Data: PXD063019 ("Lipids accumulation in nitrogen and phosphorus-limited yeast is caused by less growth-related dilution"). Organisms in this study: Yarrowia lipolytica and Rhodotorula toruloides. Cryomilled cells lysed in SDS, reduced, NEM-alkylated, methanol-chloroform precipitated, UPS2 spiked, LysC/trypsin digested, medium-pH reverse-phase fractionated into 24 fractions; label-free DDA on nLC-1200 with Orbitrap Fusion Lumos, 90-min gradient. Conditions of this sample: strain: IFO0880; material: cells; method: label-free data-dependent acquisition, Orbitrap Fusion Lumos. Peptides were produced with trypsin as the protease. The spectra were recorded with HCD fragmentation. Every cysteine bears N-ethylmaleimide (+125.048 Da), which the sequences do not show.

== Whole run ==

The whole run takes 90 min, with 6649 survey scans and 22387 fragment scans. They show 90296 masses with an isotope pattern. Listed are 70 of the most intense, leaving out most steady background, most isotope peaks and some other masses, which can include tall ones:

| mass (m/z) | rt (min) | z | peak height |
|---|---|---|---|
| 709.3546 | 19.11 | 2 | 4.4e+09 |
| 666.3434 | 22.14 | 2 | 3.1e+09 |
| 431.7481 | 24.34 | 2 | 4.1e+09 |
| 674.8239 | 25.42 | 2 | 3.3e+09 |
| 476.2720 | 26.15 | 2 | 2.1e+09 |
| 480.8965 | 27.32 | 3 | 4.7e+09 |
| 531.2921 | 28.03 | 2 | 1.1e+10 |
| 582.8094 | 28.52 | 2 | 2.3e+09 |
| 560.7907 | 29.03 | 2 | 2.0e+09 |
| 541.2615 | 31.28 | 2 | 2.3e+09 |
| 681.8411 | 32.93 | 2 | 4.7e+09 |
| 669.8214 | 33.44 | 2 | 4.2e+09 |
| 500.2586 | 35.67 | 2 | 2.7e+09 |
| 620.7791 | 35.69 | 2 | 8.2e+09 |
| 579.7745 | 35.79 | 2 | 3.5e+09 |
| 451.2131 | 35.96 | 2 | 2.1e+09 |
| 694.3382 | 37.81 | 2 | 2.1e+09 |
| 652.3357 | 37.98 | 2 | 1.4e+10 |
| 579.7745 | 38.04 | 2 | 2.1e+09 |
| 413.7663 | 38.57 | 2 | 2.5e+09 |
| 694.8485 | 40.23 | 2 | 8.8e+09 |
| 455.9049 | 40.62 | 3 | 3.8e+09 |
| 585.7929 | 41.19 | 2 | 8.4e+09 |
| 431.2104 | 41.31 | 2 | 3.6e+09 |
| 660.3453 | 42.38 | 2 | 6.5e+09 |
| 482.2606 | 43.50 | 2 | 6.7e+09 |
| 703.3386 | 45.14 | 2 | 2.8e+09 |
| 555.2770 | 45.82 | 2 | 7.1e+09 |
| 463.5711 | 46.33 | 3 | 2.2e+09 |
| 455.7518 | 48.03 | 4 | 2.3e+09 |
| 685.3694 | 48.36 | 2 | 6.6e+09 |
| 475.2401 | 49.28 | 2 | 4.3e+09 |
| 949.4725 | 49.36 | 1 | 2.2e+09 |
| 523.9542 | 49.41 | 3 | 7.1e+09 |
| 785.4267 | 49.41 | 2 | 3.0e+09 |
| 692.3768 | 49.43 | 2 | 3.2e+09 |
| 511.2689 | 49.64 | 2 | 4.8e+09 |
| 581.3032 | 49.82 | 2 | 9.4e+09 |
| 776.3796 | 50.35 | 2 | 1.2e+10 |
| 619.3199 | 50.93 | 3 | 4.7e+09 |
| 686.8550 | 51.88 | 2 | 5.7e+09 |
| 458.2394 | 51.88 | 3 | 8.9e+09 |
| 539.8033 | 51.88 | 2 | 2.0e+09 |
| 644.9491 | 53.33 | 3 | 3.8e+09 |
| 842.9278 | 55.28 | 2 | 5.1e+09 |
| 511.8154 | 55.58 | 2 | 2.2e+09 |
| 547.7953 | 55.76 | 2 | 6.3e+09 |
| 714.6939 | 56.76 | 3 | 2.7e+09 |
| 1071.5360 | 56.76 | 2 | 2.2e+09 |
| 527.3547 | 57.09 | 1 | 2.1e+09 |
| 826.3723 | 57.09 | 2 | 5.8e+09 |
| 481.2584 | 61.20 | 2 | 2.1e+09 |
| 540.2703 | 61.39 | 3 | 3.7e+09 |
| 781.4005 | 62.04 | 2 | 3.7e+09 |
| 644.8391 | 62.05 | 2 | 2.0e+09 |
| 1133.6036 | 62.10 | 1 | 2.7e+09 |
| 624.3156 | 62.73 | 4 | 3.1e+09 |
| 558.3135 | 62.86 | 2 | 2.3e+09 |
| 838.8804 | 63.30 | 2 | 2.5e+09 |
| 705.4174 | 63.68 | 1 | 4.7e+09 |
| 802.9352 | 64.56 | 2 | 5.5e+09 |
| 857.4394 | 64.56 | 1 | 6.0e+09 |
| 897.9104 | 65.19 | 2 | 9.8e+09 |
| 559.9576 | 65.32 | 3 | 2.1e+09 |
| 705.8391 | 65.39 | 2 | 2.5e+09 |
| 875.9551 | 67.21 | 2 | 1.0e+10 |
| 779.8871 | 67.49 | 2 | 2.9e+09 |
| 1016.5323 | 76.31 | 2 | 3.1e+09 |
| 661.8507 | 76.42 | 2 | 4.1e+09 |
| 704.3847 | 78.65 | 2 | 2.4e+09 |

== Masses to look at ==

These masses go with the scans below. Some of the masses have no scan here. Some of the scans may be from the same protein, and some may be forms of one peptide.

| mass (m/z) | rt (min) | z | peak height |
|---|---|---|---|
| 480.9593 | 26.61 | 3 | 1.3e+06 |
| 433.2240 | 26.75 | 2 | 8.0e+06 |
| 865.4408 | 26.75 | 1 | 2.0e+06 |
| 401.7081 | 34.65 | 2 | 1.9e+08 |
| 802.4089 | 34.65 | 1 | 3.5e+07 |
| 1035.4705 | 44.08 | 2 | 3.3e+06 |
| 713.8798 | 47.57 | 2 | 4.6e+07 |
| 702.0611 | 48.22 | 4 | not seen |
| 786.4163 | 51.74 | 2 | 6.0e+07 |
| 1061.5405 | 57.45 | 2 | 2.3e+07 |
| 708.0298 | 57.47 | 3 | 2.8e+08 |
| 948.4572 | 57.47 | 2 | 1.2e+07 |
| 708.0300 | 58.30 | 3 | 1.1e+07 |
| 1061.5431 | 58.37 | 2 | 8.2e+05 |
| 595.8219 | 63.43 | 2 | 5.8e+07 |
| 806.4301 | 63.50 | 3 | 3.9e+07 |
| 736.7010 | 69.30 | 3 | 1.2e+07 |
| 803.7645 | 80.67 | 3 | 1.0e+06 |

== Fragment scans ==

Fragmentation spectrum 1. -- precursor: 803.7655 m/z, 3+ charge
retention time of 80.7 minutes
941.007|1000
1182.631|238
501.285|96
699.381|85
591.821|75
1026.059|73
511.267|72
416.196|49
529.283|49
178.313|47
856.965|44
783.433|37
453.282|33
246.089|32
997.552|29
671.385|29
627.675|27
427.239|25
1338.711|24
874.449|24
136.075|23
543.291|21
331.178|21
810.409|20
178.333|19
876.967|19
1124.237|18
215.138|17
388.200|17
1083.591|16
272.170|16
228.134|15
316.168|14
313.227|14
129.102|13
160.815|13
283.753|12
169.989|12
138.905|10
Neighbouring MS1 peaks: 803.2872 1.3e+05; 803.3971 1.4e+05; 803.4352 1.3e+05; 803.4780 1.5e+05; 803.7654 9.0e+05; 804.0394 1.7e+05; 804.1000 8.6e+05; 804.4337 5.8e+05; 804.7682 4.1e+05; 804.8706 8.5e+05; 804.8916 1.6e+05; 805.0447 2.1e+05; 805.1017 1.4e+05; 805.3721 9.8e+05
Peak annotations:
mz,ion
543.291,y14(2+)
1182.631,y15
591.821,y15(2+)
1338.711,y17
783.433,y20(2+)
856.965,y21(2+)
941.007,y23(2+)
997.552,y24(2+)
1026.059,y25(2+)
246.089,b3
416.196,b5
529.283,b6
129.102,y1-H2O
511.267,b6-H2O
388.200,a5
501.285,a6
228.134,int GLG
316.168,int PAF
Likeliest peptide: GMGLGIPAFGGLGVPGAGGGAAGGAGVRK
ID confidence: 0.90
Protein: R3H domain-containing protein (AAT19DRAFT_13681, A0A2T0ACB9)

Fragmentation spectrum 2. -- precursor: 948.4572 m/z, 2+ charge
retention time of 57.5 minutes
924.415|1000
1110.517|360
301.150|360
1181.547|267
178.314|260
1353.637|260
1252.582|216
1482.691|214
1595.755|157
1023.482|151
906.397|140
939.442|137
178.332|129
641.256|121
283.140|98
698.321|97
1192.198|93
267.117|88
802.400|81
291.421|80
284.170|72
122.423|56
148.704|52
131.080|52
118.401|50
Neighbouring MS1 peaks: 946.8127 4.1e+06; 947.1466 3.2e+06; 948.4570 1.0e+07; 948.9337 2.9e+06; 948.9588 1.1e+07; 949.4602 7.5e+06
Peak annotations:
mz,ion
284.170,y2
698.321,y6
924.415,y8
1023.482,y9
1110.517,y10
1181.547,y11
1252.582,y12
1353.637,y13
1482.691,y14
1595.755,y15
301.150,b3
906.397,y8-H2O
283.140,b3-H2O
939.442,parent-H2O(2+)
641.256,int PEGQND
Likeliest peptide: NSVIETAASVPEGQNDHK
ID confidence: 0.99
Protein: Branchpoint-bridging protein (FGENESH: predicted gene_3.493, A0A0K3CG57)

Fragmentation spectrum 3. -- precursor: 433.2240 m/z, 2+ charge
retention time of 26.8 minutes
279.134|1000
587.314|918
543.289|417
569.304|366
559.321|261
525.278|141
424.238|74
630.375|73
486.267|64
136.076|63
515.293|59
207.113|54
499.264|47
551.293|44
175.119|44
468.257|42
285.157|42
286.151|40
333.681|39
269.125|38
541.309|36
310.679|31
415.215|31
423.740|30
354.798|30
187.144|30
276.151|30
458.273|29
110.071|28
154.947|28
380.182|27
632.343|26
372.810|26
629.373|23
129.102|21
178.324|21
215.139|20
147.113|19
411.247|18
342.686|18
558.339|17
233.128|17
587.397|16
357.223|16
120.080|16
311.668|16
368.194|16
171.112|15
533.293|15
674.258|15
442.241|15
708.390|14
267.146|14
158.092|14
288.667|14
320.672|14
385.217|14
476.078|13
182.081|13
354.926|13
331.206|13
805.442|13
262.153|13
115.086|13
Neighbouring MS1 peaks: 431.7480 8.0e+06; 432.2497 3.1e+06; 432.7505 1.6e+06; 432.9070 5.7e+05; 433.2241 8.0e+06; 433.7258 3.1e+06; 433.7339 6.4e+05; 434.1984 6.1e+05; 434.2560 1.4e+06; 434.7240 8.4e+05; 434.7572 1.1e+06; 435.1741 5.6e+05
Peak annotations:
mz,ion
182.081,y1
279.134,y2
380.182,y3
286.151,b2
385.217,b3
486.267,b4
587.314,b5
342.686,b6(2+)
269.125,b2-NH3
368.194,b3-NH3
468.257,b4-H2O
569.304,b5-H2O
285.157,b5-H2O(2+)
333.681,b6-H2O(2+)
357.223,a3
458.273,a4
559.321,a5
136.076,immonium Y
Likeliest peptide: ERVTTPY
ID confidence: 0.95
Protein: RNA polymerase, subunit omega/K/RPB6 (AAT19DRAFT_8421, A0A2T0AH67)

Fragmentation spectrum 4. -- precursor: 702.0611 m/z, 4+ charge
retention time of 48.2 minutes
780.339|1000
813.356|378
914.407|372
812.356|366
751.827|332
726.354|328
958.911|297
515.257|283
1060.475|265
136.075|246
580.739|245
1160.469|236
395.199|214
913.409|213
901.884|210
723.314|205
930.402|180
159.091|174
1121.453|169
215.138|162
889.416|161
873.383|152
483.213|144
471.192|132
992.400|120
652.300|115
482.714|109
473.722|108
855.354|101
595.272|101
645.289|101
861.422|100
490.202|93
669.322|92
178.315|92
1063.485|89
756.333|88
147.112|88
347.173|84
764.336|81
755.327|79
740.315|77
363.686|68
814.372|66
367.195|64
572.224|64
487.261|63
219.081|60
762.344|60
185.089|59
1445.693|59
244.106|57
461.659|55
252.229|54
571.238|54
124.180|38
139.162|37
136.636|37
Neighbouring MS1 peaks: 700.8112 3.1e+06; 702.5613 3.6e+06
Peak annotations:
mz,ion
395.199,y3
740.315,y6
855.354,y7
992.400,y8
1121.453,y9
723.314,y13(2+)
751.827,y14(2+)
780.339,y15(2+)
873.383,y16(2+)
901.884,y17(2+)
930.402,y18(2+)
958.911,y19(2+)
764.336,y23(3+)
515.257,b5
669.322,b7
726.354,b8
363.686,b8(2+)
889.416,b9
473.722,b10(2+)
1060.475,b12
652.300,b14(2+)
595.272,b6-NH3
487.261,a5
861.422,a9
244.106,int GW
136.075,immonium Y
159.091,immonium W
Likeliest peptide: REASAPGGYGGGWGGPGGLEHDTEDYGR
ID confidence: 0.99
Protein: R3H domain-containing protein (AAT19DRAFT_13681, A0A2T0ACB9)

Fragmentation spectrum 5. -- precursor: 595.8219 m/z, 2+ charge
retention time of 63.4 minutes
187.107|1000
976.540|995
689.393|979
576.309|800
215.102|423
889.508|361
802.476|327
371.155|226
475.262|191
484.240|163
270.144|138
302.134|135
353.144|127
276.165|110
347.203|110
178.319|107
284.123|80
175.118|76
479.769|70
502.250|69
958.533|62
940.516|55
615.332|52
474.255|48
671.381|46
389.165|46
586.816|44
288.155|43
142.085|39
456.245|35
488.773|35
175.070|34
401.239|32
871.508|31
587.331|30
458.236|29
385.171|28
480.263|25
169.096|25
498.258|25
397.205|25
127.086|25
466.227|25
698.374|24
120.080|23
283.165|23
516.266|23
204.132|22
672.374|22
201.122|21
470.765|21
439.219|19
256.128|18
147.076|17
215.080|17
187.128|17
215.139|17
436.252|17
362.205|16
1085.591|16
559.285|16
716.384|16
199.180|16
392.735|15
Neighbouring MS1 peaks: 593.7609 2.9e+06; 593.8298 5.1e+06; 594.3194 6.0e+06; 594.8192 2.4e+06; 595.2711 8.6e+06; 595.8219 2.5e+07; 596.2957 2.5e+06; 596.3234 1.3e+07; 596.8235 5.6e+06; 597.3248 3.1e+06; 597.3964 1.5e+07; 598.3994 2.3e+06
Peak annotations:
mz,ion
175.118,y1
276.165,y2
347.203,y3
475.262,y4
576.309,y5
689.393,y6
802.476,y7
889.508,y8
976.540,y9
488.773,y9(2+)
215.102,b2
302.134,b3
389.165,b4
502.250,b5
615.332,b6
716.384,b7
458.236,y4-NH3
559.285,y5-NH3
671.381,y6-H2O
672.374,y6-NH3
392.735,y7-H2O(2+)
436.252,y8-H2O(2+)
958.533,y9-H2O
479.769,y9-H2O(2+)
480.263,y9-NH3(2+)
284.123,b3-H2O
371.155,b4-H2O
484.240,b5-H2O
698.374,b7-H2O
187.107,a2
474.255,a5
586.816,parent-H2O(2+)
147.076,int SS-CO
175.070,int SS
201.122,int SL
215.139,int LT
270.144,int SSL-H2O
288.155,int SSL
401.239,int SSLL
Likeliest peptide: DVSSLLTQATR
ID confidence: 0.99
Protein: FGENESH: predicted gene_11.244 protein (FGENESH: predicted gene_11.244, A0A0K3CMI3)

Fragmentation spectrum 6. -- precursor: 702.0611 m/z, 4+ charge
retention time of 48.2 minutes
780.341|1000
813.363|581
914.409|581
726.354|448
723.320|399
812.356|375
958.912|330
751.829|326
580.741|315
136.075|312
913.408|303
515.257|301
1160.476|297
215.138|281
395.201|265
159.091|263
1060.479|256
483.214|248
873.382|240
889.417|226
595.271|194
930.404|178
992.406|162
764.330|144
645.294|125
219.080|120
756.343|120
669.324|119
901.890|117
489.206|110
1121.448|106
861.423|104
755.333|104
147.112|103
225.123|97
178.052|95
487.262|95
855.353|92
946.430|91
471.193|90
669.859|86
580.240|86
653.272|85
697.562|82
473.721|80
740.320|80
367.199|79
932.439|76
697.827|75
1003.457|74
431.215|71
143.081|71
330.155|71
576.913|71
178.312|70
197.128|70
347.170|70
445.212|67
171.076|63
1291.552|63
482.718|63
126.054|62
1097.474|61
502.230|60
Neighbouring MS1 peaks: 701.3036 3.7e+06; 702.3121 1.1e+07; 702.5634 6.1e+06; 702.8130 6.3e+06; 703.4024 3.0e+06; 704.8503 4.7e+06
The same precursor as scan 4 and at about the same time. Recurring here: that scan's y13(2+), y14(2+), y15(2+), y16(2+), y17(2+), y18(2+), y19(2+) and y23(3+).
Peak annotations:
mz,ion
395.201,y3
740.320,y6
855.353,y7
992.406,y8
1121.448,y9
1291.552,y11
723.320,y13(2+)
751.829,y14(2+)
780.341,y15(2+)
873.382,y16(2+)
901.890,y17(2+)
930.404,y18(2+)
958.912,y19(2+)
1097.474,y22(2+)
764.330,y23(3+)
515.257,b5
669.324,b7
726.354,b8
889.417,b9
445.212,b9(2+)
946.430,b10
473.721,b10(2+)
1003.457,b11
502.230,b11(2+)
1060.479,b12
487.262,a5
861.423,a9
697.562,parent-H2O(4+)
489.206,int PGGYGG
136.075,immonium Y
159.091,immonium W
Likeliest peptide: REASAPGGYGGGWGGPGGLEHDTEDYGR
ID confidence: 0.99
Protein: R3H domain-containing protein (AAT19DRAFT_13681, A0A2T0ACB9)

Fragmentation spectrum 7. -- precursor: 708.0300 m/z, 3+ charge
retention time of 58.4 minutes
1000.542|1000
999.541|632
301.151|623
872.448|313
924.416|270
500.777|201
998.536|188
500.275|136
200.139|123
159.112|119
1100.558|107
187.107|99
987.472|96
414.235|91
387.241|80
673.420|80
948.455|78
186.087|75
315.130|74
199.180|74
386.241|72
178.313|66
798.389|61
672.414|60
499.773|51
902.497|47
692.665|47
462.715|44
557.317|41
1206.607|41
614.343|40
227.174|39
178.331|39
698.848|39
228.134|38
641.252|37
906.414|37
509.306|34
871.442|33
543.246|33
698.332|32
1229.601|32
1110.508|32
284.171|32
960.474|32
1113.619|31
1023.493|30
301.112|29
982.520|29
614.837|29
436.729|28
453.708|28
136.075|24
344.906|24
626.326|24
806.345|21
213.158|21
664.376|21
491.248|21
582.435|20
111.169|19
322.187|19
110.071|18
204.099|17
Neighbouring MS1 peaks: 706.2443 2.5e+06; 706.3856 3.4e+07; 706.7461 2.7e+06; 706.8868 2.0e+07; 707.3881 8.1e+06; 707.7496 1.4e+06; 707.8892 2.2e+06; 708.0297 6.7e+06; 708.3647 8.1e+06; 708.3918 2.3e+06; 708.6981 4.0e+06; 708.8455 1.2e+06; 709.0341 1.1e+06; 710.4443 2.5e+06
Against scan 2, the neutral mass is about 226.17 Da heavier. The peaks in common include scan 2's y2, y6, y8, y9 and y10.
Peak annotations:
mz,ion
284.171,y2
698.332,y6
924.416,y8
462.715,y8(2+)
1023.493,y9
1110.508,y10
798.389,y15(2+)
948.455,y18(2+)
227.174,b2
906.414,y8-H2O
453.708,y8-H2O(2+)
509.306,b5-H2O
199.180,a2
110.071,immonium H
Likeliest peptide: LINSVIETAASVPEGQNDHK
ID confidence: 0.90
Protein: Branchpoint-bridging protein (FGENESH: predicted gene_3.493, A0A0K3CG57)

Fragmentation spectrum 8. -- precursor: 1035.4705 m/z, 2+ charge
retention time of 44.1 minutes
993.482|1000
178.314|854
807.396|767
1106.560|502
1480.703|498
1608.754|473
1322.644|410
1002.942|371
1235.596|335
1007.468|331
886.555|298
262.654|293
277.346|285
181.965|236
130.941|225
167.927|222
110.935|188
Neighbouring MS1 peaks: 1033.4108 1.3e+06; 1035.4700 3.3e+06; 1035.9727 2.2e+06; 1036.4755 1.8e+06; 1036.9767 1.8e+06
Peak annotations:
mz,ion
807.396,y8
993.482,y9
1106.560,y10
1235.596,y11
1322.644,y12
1480.703,y14
1608.754,y16
Likeliest peptide: GETSSGAGTSELWSNGTATTR
ID confidence: 0.90
Protein: Proteophosphoglycan 5 (FGENESH: predicted gene_9.213, A0A0K3CP87)

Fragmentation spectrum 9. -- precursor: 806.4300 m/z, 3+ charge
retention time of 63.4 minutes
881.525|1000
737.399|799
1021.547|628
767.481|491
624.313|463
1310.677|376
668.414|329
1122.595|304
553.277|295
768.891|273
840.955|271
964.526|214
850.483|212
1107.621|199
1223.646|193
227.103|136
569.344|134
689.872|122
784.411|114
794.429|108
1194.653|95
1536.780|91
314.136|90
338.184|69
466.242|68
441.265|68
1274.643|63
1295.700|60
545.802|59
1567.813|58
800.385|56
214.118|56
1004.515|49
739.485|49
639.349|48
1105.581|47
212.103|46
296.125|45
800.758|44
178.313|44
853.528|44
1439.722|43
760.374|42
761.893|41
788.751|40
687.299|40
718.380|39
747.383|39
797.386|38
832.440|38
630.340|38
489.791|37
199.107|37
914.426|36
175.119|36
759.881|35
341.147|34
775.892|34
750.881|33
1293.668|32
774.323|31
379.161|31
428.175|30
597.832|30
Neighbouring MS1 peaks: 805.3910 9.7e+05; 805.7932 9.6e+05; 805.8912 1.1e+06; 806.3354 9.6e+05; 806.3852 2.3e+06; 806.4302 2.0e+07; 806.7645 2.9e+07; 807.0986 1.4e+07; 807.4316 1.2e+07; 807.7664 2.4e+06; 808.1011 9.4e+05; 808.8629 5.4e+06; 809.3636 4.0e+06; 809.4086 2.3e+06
Peak annotations:
mz,ion
175.119,y1
338.184,y2
466.242,y3
553.277,y4
624.313,y5
737.399,y6
850.483,y7
964.526,y8
1021.547,y9
1122.595,y10
1223.646,y11
1310.677,y12
1439.722,y13
1536.780,y14
768.891,y14(2+)
569.344,b5
668.414,b6
767.481,b7
881.525,b8
441.265,b8(2+)
489.791,b9(2+)
1107.621,b10
1194.653,b11
597.832,b11(2+)
1295.700,b12
1567.813,b15
784.411,b15(2+)
840.955,b16(2+)
1004.515,y9-NH3
759.881,y14-H2O(2+)
760.374,y14-NH3(2+)
545.802,b10-NH3(2+)
639.349,b12-H2O(2+)
689.872,b13-H2O(2+)
718.380,b14-H2O(2+)
775.892,b15-NH3(2+)
832.440,b16-NH3(2+)
739.485,a7
853.528,a8
800.758,parent-NH3(3+)
199.107,int PE-CO
212.103,int NP
214.118,int VN
227.103,int PE
296.125,int PES-H2O
314.136,int PES
341.147,int NPE
379.161,int SQY
Likeliest peptide: VREALVVNPESTTGNILASQYR
ID confidence: 0.99
Protein: Uncharacterized protein (FGENESH: predicted gene_3.584, A0A0K3CCI6)

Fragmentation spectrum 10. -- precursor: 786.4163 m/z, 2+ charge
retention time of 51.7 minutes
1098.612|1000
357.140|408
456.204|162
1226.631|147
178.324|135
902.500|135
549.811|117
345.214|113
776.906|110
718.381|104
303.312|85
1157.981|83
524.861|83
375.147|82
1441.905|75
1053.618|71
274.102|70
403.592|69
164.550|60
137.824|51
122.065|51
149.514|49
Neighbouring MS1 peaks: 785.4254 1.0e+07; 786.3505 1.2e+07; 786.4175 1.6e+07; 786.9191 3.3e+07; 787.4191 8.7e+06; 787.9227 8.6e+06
Peak annotations:
mz,ion
718.381,y7
902.500,y9
1098.612,y11
549.811,y11(2+)
274.102,b3
375.147,b4
357.140,b4-H2O
456.204,b5-H2O
Likeliest peptide: SDATVPVAITGGVQEK
ID confidence: 0.90
Protein: Branchpoint-bridging protein (FGENESH: predicted gene_3.493, A0A0K3CG57)

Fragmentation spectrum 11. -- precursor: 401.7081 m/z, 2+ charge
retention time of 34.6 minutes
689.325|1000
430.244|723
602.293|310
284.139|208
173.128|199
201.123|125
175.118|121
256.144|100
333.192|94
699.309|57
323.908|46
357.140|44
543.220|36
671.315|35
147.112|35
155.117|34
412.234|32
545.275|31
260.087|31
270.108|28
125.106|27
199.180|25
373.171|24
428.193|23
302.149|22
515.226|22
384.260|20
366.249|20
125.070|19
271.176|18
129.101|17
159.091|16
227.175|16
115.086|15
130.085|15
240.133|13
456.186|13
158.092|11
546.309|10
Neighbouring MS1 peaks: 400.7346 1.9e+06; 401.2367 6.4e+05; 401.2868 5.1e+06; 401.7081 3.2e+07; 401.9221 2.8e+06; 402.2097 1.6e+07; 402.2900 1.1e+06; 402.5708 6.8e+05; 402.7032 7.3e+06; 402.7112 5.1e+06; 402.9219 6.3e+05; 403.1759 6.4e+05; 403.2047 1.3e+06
Peak annotations:
mz,ion
147.112,y1
333.192,y2
430.244,y3
545.275,y4
602.293,y5
689.325,y6
201.123,b2
373.171,b4
129.101,y1-H2O
130.085,y1-NH3
412.234,y3-H2O
671.315,y6-H2O
240.133,b3-H2O
173.128,a2
256.144,int PW-CO
260.087,int SGD
270.108,int GDP
284.139,int PW
357.140,int SGDP
456.186,int GDPW
159.091,immonium W
Likeliest peptide: LSGDPWK
ID confidence: 0.99
Protein: Uncharacterized protein (FGENESH: predicted gene_3.584, A0A0K3CCI6)

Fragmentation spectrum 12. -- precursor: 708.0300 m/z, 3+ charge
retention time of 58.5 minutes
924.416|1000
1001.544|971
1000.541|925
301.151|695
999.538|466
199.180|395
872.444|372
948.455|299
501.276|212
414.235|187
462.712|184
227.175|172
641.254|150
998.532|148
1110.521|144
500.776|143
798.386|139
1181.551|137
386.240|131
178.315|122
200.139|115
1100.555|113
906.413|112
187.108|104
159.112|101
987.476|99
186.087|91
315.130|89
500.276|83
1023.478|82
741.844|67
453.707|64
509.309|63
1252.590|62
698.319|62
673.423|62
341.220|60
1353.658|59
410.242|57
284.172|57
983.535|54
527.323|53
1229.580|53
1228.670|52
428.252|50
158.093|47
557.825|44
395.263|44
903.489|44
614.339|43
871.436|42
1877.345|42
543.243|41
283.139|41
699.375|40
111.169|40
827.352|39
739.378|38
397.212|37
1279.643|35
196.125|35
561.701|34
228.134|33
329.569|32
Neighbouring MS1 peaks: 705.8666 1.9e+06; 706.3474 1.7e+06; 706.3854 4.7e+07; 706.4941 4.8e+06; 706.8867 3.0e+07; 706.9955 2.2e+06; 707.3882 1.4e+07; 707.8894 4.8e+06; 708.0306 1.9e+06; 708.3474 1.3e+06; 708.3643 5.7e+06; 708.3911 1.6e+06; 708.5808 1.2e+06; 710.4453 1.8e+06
The same precursor as scan 7 and at about the same time. Shared peaks include scan 7's y2, y6, y8, y8(2+), y9, y10, y15(2+) and y18(2+).
Peak annotations:
mz,ion
284.172,y2
698.319,y6
827.352,y7
924.416,y8
462.712,y8(2+)
1023.478,y9
1110.521,y10
1181.551,y11
1252.590,y12
741.844,y14(2+)
798.386,y15(2+)
948.455,y18(2+)
227.175,b2
341.220,b3
428.252,b4
527.323,b5
906.413,y8-H2O
453.707,y8-H2O(2+)
410.242,b4-H2O
509.309,b5-H2O
199.180,a2
283.139,int NSV-H2O
301.151,int NSV
315.130,int EGQ
414.235,int INSV
641.254,int PEGQND
Likeliest peptide: LINSVIETAASVPEGQNDHK
ID confidence: 0.99
Protein: Branchpoint-bridging protein (FGENESH: predicted gene_3.493, A0A0K3CG57)

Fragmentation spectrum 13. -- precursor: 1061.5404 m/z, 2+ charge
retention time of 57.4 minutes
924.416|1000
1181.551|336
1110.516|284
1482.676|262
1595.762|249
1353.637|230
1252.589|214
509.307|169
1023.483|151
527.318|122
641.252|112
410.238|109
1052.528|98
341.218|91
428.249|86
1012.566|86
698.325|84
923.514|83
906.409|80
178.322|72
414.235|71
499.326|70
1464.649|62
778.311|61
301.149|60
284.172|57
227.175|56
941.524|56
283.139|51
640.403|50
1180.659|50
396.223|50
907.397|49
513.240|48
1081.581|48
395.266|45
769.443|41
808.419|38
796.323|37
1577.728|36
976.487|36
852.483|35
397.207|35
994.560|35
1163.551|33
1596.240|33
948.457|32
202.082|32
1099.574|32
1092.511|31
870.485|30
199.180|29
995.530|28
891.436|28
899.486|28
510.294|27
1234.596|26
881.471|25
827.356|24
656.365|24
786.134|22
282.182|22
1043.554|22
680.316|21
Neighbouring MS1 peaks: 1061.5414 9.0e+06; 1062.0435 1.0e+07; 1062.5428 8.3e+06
Same neutral mass as scan 7, in a different charge state. The peaks in common include scan 7's b2, y2, y6, y8, y9, y10 and y18(2+).
Peak annotations:
mz,ion
284.172,y2
513.240,y4
698.325,y6
827.356,y7
924.416,y8
1023.483,y9
1110.516,y10
1181.551,y11
1252.589,y12
1353.637,y13
1482.676,y14
1595.762,y15
891.436,y17(2+)
948.457,y18(2+)
227.175,b2
341.218,b3
428.249,b4
527.318,b5
640.403,b6
769.443,b7
870.485,b8
941.524,b9
1012.566,b10
680.316,y6-H2O
906.409,y8-H2O
907.397,y8-NH3
1092.511,y10-H2O
1163.551,y11-H2O
410.238,b4-H2O
509.307,b5-H2O
510.294,b5-NH3
852.483,b8-H2O
923.514,b9-H2O
994.560,b10-H2O
995.530,b10-NH3
1081.581,b11-H2O
1180.659,b12-H2O
199.180,a2
499.326,a5
1052.528,parent-H2O(2+)
202.082,int NS
283.139,int NSV-H2O
301.149,int NSV
414.235,int INSV
641.252,int PEGQND
Likeliest peptide: LINSVIETAASVPEGQNDHK
ID confidence: 0.99
Protein: Branchpoint-bridging protein (FGENESH: predicted gene_3.493, A0A0K3CG57)

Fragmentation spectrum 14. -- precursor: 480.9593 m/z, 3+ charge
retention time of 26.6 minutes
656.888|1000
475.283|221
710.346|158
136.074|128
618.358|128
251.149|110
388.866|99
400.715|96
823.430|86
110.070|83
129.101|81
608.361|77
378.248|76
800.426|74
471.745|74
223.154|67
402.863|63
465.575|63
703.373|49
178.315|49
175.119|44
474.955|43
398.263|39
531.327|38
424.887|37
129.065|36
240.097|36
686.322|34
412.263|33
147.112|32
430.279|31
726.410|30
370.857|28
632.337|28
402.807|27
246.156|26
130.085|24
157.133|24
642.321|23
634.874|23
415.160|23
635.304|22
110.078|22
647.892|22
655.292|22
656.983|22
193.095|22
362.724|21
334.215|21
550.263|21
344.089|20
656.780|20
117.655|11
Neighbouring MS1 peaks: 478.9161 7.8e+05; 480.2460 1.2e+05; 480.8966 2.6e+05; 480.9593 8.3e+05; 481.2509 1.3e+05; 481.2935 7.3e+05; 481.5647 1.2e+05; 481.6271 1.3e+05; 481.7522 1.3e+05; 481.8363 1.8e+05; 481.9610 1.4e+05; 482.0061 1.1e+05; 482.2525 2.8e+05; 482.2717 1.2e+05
Peak annotations:
mz,ion
175.119,y1
430.279,y4
531.327,y5
618.358,y6
608.361,y11(2+)
656.888,y12(2+)
362.724,b6(2+)
412.263,b7(2+)
647.892,y12-H2O(2+)
474.955,parent-H2O(3+)
475.283,parent-NH3(3+)
Likeliest peptide: KPLRQTVSTAALR
ID confidence: 0.98
Protein: R3H domain-containing protein (AAT19DRAFT_13681, A0A2T0ACB9)

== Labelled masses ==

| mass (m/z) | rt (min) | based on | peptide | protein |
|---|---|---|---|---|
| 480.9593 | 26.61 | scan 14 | KPLRQTVSTAALR | R3H domain-containing protein (A0A2T0ACB9) |
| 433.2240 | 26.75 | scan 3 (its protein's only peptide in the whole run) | ERVTTPY | RNA polymerase, subunit omega/K/RPB6 (A0A2T0AH67) (rests on one peptide) |
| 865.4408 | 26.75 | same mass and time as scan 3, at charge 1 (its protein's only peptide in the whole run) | ERVTTPY | RNA polymerase, subunit omega/K/RPB6 (A0A2T0AH67) (rests on one peptide) |
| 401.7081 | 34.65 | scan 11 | LSGDPWK | Uncharacterized protein (A0A0K3CCI6) |
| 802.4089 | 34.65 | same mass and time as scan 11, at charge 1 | LSGDPWK | Uncharacterized protein (A0A0K3CCI6) |
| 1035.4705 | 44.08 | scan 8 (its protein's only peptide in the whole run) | GETSSGAGTSELWSNGTATTR | Proteophosphoglycan 5 (A0A0K3CP87) (rests on one peptide) |
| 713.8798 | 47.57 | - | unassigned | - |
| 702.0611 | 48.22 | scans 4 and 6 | REASAPGGYGGGWGGPGGLEHDTEDYGR | R3H domain-containing protein (A0A2T0ACB9) |
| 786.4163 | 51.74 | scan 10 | SDATVPVAITGGVQEK | Branchpoint-bridging protein (A0A0K3CG57) |
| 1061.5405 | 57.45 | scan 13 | LINSVIETAASVPEGQNDHK | Branchpoint-bridging protein (A0A0K3CG57) |
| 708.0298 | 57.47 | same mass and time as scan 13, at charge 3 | LINSVIETAASVPEGQNDHK | Branchpoint-bridging protein (A0A0K3CG57) |
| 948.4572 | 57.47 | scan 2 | NSVIETAASVPEGQNDHK | Branchpoint-bridging protein (A0A0K3CG57) |
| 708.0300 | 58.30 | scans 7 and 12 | LINSVIETAASVPEGQNDHK | Branchpoint-bridging protein (A0A0K3CG57) |
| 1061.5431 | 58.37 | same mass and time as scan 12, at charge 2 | LINSVIETAASVPEGQNDHK | Branchpoint-bridging protein (A0A0K3CG57) |
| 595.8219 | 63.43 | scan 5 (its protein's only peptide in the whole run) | DVSSLLTQATR | FGENESH: predicted gene_11.244 protein (A0A0K3CMI3) (rests on one peptide) |
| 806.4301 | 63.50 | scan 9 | VREALVVNPESTTGNILASQYR | Uncharacterized protein (A0A0K3CCI6) |
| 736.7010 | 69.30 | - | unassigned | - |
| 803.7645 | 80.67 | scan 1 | GMGLGIPAFGGLGVPGAGGGAAGGAGVRK | R3H domain-containing protein (A0A2T0ACB9) |

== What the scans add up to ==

- Scans 1, 4, 6 and 14: 3 peptides of R3H domain-containing protein (AAT19DRAFT_13681, A0A2T0ACB9). These scans cover residues 39-67, 356-383 and 542-554 of its 813 residues.
- Scans 2, 7, 10, 12 and 13: 3 peptides of Branchpoint-bridging protein (FGENESH: predicted gene_3.493, A0A0K3CG57). These scans cover residues 159-174 and 347-366 of its 1061 residues.
- Scans 9 and 11: 2 peptides of Uncharacterized protein (FGENESH: predicted gene_3.584, A0A0K3CCI6). These scans cover residues 15-21 and 34-55 of its 193 residues.